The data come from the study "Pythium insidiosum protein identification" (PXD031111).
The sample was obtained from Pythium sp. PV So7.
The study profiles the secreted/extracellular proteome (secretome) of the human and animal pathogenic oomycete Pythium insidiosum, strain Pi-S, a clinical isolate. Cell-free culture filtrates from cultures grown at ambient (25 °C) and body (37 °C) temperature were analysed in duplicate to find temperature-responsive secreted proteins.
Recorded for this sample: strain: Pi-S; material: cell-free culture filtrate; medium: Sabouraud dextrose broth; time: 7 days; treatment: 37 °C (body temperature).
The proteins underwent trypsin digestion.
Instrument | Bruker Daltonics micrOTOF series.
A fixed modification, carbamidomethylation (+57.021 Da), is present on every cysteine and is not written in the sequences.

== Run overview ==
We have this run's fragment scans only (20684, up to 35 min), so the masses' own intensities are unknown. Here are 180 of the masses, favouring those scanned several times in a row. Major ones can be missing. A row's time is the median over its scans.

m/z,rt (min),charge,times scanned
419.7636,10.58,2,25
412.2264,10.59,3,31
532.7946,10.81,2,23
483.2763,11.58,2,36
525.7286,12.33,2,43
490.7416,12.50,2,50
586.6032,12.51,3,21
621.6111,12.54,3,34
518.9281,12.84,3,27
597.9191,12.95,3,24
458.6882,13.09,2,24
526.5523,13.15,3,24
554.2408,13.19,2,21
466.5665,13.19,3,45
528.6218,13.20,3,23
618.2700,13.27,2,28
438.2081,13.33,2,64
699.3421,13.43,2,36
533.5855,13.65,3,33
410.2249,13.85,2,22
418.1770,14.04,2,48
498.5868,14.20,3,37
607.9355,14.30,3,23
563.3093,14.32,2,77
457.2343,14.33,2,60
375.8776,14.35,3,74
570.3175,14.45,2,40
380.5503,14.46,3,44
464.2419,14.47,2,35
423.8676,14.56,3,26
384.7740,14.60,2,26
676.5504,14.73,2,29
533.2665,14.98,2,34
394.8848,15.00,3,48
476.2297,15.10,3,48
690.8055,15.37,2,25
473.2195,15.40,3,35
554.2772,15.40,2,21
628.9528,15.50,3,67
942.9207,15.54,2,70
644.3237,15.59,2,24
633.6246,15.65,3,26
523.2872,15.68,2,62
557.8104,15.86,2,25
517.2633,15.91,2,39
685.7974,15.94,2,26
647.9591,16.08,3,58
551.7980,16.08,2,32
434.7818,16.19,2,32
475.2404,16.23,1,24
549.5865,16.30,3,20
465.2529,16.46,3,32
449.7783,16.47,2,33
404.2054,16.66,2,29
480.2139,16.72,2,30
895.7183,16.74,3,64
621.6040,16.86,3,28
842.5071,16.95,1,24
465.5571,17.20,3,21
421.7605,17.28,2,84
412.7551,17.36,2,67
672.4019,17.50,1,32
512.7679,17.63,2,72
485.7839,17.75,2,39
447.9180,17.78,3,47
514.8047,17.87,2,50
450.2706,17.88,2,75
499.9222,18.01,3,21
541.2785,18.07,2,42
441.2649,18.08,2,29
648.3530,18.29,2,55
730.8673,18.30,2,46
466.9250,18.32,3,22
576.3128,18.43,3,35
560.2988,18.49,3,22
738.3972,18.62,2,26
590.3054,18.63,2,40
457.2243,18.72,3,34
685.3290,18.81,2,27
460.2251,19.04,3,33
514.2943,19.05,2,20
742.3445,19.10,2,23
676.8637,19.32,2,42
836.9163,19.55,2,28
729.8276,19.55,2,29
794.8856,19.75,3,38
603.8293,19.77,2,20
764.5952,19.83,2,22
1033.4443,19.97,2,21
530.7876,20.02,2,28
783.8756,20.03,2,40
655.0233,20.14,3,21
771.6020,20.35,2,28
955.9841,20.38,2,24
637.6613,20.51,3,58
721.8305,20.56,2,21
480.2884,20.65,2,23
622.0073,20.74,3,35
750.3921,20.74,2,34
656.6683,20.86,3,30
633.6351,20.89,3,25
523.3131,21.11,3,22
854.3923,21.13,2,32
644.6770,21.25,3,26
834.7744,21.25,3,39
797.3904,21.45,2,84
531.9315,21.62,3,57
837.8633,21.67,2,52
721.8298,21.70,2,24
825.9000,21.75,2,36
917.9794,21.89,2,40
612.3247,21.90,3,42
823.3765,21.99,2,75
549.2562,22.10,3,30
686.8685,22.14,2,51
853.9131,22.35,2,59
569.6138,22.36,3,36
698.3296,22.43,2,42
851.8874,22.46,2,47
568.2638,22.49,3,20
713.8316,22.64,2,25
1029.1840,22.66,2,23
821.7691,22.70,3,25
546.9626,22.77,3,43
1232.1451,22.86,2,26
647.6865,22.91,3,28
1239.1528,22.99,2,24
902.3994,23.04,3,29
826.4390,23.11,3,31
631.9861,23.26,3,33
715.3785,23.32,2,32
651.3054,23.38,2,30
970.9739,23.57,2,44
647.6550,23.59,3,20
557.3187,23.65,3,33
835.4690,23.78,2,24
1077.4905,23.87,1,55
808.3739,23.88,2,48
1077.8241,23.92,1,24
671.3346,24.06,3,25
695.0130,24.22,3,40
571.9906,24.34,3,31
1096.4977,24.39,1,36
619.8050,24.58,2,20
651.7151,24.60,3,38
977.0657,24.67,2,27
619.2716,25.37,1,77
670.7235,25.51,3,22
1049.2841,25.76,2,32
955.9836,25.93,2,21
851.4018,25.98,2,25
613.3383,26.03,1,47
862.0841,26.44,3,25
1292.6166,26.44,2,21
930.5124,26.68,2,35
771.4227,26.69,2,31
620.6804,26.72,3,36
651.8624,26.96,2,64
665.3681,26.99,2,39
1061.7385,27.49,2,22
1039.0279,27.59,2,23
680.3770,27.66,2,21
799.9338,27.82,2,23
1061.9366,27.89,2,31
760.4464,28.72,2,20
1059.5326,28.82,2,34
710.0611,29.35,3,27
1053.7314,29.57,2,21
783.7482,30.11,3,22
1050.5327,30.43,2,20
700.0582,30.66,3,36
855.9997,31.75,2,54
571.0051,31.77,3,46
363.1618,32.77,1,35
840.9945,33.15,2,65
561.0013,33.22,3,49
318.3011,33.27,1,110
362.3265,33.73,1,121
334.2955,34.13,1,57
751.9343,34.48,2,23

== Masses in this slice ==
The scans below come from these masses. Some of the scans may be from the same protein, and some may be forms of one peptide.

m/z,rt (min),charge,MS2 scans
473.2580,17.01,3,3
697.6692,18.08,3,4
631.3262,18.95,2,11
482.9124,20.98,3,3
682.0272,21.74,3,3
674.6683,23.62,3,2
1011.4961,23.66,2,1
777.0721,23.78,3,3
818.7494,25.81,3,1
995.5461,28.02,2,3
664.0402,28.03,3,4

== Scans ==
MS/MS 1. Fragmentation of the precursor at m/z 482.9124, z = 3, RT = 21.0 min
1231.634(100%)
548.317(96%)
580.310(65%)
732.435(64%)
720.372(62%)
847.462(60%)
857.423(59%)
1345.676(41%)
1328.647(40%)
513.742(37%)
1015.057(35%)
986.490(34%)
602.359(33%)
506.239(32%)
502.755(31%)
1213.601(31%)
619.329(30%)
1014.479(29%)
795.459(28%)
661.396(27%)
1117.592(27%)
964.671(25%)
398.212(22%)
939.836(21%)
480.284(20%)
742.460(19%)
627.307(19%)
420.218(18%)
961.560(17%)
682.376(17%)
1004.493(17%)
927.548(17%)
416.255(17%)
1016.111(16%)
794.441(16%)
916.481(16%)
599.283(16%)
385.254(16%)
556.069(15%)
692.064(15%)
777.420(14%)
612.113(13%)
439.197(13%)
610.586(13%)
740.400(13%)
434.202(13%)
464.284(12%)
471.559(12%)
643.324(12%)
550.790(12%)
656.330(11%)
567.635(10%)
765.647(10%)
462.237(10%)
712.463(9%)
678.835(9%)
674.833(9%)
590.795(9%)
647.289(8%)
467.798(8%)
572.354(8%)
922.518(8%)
Peak identities: 506.24: y4; 619.33: y5; 720.37: y6; 857.42: y7; 1004.49: y8; 502.76: y8^2; 1117.59: y9; 1231.63: y10; 1345.68: y11; 420.22: y7-18^2; 986.49: y8-18; 550.79: y9-17^2; 1213.60: y10-18; 1328.65: y11-17; 462.24: b8-18^2
Peptide: TNNIFHTLAEMR [secure]

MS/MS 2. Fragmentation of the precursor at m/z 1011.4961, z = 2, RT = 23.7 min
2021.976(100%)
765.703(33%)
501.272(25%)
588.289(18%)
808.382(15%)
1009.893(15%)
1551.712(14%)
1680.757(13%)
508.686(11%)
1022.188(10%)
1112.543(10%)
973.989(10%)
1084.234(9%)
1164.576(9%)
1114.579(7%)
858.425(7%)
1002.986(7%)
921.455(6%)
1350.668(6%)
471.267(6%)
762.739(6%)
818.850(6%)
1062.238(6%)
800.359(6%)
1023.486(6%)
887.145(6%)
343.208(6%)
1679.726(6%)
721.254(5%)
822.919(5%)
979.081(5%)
Peak identities: 501.27: y4; 588.29: y5; 808.38: y7; 921.46: y8; 1164.58: y10; 1350.67: y11; 1551.71: y14; 858.43: b9; 1002.99: precursor-17^2; 2021.98: precursor
Peptide: TAAVQGSGWGWLGYSPEQK [probable]

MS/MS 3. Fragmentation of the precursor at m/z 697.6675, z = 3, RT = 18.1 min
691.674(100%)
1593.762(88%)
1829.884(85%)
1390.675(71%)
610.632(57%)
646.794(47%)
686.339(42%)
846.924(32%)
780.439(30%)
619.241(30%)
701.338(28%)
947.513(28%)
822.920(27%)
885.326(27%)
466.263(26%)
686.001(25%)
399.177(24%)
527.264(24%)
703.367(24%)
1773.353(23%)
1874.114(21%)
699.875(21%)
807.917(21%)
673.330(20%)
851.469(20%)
Peak identities: 780.44: y6; 851.47: y7; 527.26: y9^2; 1593.76: y13; 846.92: y14^2; 1829.88: y15; 610.63: y15^3; 399.18: b3; 691.67: precursor-18^3
Peptide: FNHVEFYTSDATNVYKR [probable]

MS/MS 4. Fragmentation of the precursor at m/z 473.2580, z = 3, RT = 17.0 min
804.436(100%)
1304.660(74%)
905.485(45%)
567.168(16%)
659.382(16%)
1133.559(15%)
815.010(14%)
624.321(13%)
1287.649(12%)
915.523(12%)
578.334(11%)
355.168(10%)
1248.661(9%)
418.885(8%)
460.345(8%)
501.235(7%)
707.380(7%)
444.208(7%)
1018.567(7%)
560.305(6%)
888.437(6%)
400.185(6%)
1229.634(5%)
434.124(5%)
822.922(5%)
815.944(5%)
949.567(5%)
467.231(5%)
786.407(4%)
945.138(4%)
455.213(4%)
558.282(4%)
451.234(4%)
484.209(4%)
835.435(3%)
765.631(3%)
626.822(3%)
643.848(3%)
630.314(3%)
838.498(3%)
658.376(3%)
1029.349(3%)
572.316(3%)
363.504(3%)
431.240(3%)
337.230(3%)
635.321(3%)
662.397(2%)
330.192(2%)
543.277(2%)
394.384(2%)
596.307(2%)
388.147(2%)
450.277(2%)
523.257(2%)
Peak identities: 450.28: y3; 578.33: y4; 707.38: y5; 804.44: y6; 905.49: y7; 1018.57: y8; 624.32: y10^2; 1304.66: y11; 400.19: b4; 1229.63: y10-18; 1287.65: y11-17; 596.31: b6-18; 444.21: internal-NDLT
Peptide: IGNDLTPEQFKR [secure]

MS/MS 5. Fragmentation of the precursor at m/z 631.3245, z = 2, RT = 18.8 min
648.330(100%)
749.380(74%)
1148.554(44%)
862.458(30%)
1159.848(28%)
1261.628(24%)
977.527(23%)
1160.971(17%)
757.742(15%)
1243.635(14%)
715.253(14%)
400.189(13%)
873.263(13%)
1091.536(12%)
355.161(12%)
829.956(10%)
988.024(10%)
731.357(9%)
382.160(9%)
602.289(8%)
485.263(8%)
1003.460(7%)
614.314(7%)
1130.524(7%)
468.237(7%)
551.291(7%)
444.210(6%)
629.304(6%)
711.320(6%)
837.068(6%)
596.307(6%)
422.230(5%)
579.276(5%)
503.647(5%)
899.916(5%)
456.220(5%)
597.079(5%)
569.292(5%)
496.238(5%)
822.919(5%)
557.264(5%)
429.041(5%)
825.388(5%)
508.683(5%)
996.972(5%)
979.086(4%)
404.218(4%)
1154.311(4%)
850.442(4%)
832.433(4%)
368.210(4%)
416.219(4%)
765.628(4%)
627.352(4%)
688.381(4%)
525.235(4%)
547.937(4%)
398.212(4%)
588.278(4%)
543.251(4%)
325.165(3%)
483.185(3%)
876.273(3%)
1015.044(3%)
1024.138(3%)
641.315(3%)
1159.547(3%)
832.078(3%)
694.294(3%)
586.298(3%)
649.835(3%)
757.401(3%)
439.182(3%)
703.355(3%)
Relative to scan 4, the neutral mass is about 156.12 Da lighter. Shared peaks include that scan's b4. Moved by the same mass: scan 4's y6 to 648.33 (y5 here), y7 to 749.38 (y6 here), y8 to 862.46 (y7 here), y11 to 1148.55 (y10 here).
Peak identities: 551.29: y4; 648.33: y5; 749.38: y6; 862.46: y7; 1091.54: y9; 1148.55: y10; 400.19: b4; 614.31: b6; 496.24: b5-17; 596.31: b6-18; 355.16: internal-PEQ; 444.21: internal-NDLT
Peptide: IGNDLTPEQFK [secure]

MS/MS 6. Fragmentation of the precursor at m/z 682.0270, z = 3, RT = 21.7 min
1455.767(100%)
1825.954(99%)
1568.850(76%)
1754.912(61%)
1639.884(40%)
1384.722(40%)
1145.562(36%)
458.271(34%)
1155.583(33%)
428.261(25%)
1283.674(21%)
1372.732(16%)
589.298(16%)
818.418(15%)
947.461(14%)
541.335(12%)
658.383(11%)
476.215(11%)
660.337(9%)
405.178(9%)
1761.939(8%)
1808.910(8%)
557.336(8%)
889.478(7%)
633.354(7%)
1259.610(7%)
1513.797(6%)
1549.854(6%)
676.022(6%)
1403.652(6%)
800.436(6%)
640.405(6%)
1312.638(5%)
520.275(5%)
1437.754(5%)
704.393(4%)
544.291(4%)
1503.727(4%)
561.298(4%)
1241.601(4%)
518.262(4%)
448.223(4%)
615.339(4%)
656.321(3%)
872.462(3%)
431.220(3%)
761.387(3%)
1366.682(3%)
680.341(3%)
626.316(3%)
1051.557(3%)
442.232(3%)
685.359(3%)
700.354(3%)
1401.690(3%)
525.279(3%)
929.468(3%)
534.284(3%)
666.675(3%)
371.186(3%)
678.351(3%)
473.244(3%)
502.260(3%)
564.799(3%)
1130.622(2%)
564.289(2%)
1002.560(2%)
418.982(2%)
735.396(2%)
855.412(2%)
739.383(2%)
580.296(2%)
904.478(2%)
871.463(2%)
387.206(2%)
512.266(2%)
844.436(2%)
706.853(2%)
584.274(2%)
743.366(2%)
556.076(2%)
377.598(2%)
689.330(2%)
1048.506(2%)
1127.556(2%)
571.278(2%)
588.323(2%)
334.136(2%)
Peak identities: 428.26: y4; 640.41: y6; 800.44: y7; 1155.58: y10; 1283.67: y11; 1384.72: y12; 1455.77: y13; 1568.85: y14; 1639.88: y15; 1754.91: y16; 1825.95: y17; 405.18: b4; 476.22: b5; 589.30: b6; 660.34: b7; 761.39: b8; 889.48: b9; 1503.73: b14; 1437.75: y13-18; 1808.91: y17-17; 904.48: y17-18^2; 743.37: b8-18; 871.46: b9-18; 872.46: b9-17; 676.02: precursor-18^3
Peptide: AFADALATKPEECVIPVGR [secure]

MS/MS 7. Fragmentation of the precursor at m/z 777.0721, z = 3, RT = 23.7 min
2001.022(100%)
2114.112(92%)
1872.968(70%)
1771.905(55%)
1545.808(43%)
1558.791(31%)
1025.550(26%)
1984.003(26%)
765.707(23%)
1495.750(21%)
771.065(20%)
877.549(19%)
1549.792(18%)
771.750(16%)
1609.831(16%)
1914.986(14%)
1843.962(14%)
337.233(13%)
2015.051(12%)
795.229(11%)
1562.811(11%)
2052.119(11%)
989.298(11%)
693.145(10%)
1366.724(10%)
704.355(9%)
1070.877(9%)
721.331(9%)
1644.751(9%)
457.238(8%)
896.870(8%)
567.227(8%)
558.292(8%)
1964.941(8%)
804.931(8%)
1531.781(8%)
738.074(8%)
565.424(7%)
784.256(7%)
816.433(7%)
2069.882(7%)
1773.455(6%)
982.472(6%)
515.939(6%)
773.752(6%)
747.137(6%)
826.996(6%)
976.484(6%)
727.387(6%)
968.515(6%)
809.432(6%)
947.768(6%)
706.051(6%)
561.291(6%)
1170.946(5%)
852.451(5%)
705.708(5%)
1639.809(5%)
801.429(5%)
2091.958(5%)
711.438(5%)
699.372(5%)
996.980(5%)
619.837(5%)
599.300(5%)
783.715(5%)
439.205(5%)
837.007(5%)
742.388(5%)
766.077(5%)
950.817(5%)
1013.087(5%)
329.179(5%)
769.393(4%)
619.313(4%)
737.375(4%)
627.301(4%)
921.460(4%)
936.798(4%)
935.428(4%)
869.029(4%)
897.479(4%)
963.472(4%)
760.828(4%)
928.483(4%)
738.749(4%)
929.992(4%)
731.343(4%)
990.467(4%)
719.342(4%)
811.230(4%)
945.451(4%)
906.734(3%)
Peak identities: 727.39: y6; 1025.55: y10; 619.84: y12^2; 1366.72: y13; 1495.75: y14; 804.93: y15^2; 1771.91: y16; 1872.97: y17; 2001.02: y18; 2114.11: y19; 329.18: b3; 457.24: b4; 558.29: b5; 963.47: b8; 928.48: y17-17^2; 1984.00: y18-17; 816.43: b7-18; 945.45: b8-18; 771.07: precursor-18^3
Peptide: SQIQTYLEQNVGAGLQHMALK [secure]

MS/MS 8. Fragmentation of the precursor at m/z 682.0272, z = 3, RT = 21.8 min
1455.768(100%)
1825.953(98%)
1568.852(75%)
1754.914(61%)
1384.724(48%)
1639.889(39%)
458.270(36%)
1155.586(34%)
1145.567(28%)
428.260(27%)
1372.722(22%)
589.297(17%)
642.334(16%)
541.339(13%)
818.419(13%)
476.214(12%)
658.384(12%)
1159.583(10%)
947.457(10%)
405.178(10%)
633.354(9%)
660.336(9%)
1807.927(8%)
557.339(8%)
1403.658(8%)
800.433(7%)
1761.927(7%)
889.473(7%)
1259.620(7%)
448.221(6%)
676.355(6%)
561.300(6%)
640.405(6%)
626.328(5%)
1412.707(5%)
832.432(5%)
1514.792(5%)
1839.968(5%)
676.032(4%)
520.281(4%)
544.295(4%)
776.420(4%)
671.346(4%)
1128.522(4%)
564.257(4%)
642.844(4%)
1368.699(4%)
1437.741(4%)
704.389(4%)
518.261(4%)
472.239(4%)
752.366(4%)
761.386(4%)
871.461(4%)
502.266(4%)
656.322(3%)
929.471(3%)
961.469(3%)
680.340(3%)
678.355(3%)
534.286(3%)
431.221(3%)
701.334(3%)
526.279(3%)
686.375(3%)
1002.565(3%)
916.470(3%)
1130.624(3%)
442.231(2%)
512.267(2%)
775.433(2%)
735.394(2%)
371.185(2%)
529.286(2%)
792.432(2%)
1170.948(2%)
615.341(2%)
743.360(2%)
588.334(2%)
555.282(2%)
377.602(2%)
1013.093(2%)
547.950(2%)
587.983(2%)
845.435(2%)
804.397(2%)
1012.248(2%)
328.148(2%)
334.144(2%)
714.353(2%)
The same precursor as scan 6 and at about the same time. Shared peaks include scan 6's y7, y10, y12, y13, y14, y15, y16 and y17.
Peak identities: 428.26: y4; 541.34: y5; 640.41: y6; 800.43: y7; 929.47: y8; 1155.59: y10; 642.33: y11^2; 1384.72: y12; 1455.77: y13; 1568.85: y14; 1639.89: y15; 1754.91: y16; 1825.95: y17; 405.18: b4; 476.21: b5; 589.30: b6; 660.34: b7; 761.39: b8; 889.47: b9; 752.37: b14^2; 1437.74: y13-18; 776.42: y14-17^2; 1807.93: y17-18; 743.36: b8-18; 871.46: b9-18; 448.22: a5; 561.30: a6; 676.03: precursor-18^3; 676.36: precursor-17^3
Peptide: AFADALATKPEECVIPVGR [secure]

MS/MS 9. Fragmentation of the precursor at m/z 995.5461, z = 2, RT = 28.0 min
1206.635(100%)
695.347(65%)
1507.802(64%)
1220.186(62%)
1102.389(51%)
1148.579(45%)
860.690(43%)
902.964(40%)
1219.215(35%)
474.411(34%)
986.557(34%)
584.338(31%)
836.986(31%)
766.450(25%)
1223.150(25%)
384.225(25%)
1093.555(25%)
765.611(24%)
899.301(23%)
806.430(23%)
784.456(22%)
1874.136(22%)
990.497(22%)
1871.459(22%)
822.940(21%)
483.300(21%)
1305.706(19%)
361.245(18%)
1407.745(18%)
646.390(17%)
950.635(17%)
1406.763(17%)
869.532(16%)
Peak identities: 361.25: y3; 1093.56: y10; 1206.64: y11; 1305.71: y12; 1406.76: y13; 1507.80: y14; 384.23: b4; 584.34: b6; 784.46: b8; 766.45: b8-18
Peptide: LQAAVTTVLDNAFGEVLTK [probable]

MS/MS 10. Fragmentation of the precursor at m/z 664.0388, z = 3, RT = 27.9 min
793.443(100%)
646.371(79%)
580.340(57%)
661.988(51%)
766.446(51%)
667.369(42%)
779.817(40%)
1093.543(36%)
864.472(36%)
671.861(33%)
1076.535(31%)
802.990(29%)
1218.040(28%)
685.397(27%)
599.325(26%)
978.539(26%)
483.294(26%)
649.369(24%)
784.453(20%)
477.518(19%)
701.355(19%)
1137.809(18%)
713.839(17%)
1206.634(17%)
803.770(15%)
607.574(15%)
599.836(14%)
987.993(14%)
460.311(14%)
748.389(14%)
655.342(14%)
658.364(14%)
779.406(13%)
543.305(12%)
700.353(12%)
The same neutral mass as scan 9, in a different charge state and at about the same time. Shared peaks include that scan's b8, y10 and y11.
Peak identities: 460.31: y4; 646.37: y6; 793.44: y7; 864.47: y8; 978.54: y9; 1093.54: y10; 1206.63: y11; 483.29: b5; 685.40: b7; 784.45: b8; 1076.54: y10-17; 667.37: b7-18; 766.45: b8-18; 658.36: precursor-17^3
Peptide: LQAAVTTVLDNAFGEVLTK [secure]

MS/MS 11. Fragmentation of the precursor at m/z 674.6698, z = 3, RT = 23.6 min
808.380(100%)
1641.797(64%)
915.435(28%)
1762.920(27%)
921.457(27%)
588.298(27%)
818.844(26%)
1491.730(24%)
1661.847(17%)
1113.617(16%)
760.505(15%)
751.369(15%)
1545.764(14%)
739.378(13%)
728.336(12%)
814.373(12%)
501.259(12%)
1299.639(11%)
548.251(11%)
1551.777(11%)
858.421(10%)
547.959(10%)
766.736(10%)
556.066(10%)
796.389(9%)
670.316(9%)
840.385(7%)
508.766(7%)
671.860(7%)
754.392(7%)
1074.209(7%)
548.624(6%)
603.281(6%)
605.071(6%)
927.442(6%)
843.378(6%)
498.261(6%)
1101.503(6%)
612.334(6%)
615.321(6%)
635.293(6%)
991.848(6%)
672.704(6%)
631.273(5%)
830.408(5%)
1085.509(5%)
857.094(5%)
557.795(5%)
Same neutral mass as scan 2, at another charge and at about the same time. The peaks in common include that scan's b9, y5, y7 and y8.
Peak identities: 501.26: y4; 588.30: y5; 751.37: y6; 808.38: y7; 921.46: y8; 840.39: y15^2; 615.32: b7; 858.42: b9; 915.44: b10; 1101.50: b11; 830.41: a9
Peptide: TAAVQGSGWGWLGYSPEQK [secure]

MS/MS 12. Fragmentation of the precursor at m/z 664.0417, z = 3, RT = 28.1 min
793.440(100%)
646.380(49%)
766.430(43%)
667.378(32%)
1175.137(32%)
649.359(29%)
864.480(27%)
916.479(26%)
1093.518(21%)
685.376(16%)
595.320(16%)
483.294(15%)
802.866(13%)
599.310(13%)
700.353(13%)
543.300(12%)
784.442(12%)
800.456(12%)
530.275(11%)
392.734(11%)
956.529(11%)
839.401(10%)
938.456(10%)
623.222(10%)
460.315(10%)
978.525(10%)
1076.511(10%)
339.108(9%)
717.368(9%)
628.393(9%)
Same precursor as scan 10 and at about the same time. Shared peaks include that scan's b5, b8, y4, y6, y7, y8 and y9.
Peak identities: 460.32: y4; 646.38: y6; 793.44: y7; 864.48: y8; 978.53: y9; 483.29: b5; 685.38: b7; 784.44: b8; 1076.51: y10-17; 595.32: y11-17^2; 667.38: b7-18
Peptide: LQAAVTTVLDNAFGEVLTK [probable]

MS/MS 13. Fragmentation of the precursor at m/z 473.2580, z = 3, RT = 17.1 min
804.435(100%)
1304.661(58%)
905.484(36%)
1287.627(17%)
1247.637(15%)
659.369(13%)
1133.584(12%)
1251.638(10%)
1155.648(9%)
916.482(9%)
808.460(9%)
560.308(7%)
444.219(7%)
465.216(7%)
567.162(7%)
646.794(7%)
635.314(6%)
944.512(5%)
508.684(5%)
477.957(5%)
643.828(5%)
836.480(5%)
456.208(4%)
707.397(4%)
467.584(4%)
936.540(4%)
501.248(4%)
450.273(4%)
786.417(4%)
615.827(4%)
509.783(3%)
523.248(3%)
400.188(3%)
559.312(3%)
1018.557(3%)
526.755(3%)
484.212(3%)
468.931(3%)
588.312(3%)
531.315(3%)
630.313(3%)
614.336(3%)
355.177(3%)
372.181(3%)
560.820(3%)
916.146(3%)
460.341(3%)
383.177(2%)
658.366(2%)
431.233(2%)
The same precursor as scan 4 and at about the same time. Shared peaks include scan 4's b4, y5, y6, y7, y8 and y11.
Peak identities: 707.40: y5; 804.44: y6; 905.48: y7; 1018.56: y8; 509.78: y8^2; 1133.58: y9; 1247.64: y10; 1304.66: y11; 400.19: b4; 786.42: y6-18; 1287.63: y11-17; 643.83: y11-18^2; 467.58: precursor-17^3; 456.21: internal-TPEQ
Peptide: IGNDLTPEQFKR [secure]

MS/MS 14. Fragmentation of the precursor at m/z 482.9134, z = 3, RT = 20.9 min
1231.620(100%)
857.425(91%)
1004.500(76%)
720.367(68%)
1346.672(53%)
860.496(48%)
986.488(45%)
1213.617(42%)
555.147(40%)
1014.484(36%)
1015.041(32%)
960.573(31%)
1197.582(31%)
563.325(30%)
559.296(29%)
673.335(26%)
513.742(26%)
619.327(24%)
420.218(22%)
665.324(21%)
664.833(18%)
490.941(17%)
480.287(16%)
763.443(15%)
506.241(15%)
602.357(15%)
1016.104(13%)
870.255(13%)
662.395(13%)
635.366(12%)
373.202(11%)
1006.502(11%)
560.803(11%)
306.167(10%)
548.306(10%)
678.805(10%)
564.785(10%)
Same precursor as scan 1 and at about the same time. The peaks in common include scan 1's y4, y5, y6, y7, y8 and y10.
Peak identities: 506.24: y4; 619.33: y5; 720.37: y6; 857.43: y7; 1004.50: y8; 559.30: y9^2; 1231.62: y10; 673.34: y11^2; 420.22: y7-18^2; 986.49: y8-18; 1213.62: y10-18; 664.83: y11-17^2
Peptide: TNNIFHTLAEMR [secure]

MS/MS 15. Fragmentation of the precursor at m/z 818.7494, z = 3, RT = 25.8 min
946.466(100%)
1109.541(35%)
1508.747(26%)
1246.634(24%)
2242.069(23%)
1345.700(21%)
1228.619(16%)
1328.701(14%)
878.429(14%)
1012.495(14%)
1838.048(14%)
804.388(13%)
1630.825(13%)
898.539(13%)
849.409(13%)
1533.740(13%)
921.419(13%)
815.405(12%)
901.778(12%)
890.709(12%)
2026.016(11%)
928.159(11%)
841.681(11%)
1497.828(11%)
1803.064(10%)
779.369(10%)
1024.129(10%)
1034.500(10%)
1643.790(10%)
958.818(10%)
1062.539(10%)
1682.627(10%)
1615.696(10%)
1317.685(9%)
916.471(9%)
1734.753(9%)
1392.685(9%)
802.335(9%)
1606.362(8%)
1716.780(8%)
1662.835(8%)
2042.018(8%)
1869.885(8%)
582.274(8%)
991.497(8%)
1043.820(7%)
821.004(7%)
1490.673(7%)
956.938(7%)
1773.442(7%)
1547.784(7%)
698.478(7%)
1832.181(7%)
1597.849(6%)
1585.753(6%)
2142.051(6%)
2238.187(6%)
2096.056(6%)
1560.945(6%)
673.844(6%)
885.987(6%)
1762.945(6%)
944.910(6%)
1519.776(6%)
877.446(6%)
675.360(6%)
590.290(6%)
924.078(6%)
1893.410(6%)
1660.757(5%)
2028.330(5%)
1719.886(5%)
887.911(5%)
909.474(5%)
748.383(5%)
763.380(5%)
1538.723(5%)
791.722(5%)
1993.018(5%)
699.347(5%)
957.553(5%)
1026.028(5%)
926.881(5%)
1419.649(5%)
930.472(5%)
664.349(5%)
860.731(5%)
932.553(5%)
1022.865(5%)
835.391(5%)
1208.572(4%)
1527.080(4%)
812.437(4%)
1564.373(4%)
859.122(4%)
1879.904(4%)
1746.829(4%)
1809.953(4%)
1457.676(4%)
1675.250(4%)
Peak identities: 675.36: y5; 849.41: y7; 946.47: y8; 1109.54: y9; 1392.69: y12; 1012.50: y17^2; 2242.07: y19; 812.44: b7; 1062.54: b9; 1246.63: b11; 1345.70: b12; 1508.75: b13; 1228.62: b11-18; 664.35: b12-18^2
Peptide: IVFAPHFYSPSVYPSSYFFAK [probable]

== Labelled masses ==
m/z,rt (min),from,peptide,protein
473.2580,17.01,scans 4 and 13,IGNDLTPEQFKR,4-hydroxyphenylpyruvate dioxygenase (A0AAD5LL67)
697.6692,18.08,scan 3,FNHVEFYTSDATNVYKR,4-hydroxyphenylpyruvate dioxygenase (A0AAD5LL67)
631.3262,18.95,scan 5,IGNDLTPEQFK,4-hydroxyphenylpyruvate dioxygenase (A0AAD5LL67)
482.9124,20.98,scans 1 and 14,TNNIFHTLAEMR,4-hydroxyphenylpyruvate dioxygenase (A0AAD5LL67)
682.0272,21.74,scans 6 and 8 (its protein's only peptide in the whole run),AFADALATKPEECVIPVGR,Elicitin-like protein SOL2C-D-E (A0AAD5Q1Q0) (rests on one peptide)
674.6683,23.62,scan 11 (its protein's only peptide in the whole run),TAAVQGSGWGWLGYSPEQK,Superoxide dismutase (A0AAD5M0Y3) (rests on one peptide)
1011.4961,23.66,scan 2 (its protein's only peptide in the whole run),TAAVQGSGWGWLGYSPEQK,Superoxide dismutase (A0AAD5M0Y3) (rests on one peptide)
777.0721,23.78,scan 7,SQIQTYLEQNVGAGLQHMALK,4-hydroxyphenylpyruvate dioxygenase (A0AAD5LL67)
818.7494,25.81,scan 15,IVFAPHFYSPSVYPSSYFFAK,Glycoside hydrolase family 5 domain-containing protein (A0AAD5Q9S7)
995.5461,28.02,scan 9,LQAAVTTVLDNAFGEVLTK,Glycoside hydrolase family 5 domain-containing protein (A0AAD5Q9S7)
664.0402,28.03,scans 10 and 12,LQAAVTTVLDNAFGEVLTK,Glycoside hydrolase family 5 domain-containing protein (A0AAD5Q9S7)

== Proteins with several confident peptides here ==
- Scans 1, 3, 4, 5, 7, 13 and 14: 5 peptides of 4-hydroxyphenylpyruvate dioxygenase (P43SY_003425, A0AAD5LL67, Pythium insidiosum). These scans cover residues 46-62, 286-318 and 344-355 of its 433 residues.
- Scans 9, 10, 12 and 15: 2 peptides of Glycoside hydrolase family 5 domain-containing protein (P43SY_007086, A0AAD5Q9S7, Pythium insidiosum). These scans cover residues 404-424 and 448-466 of its 606 residues.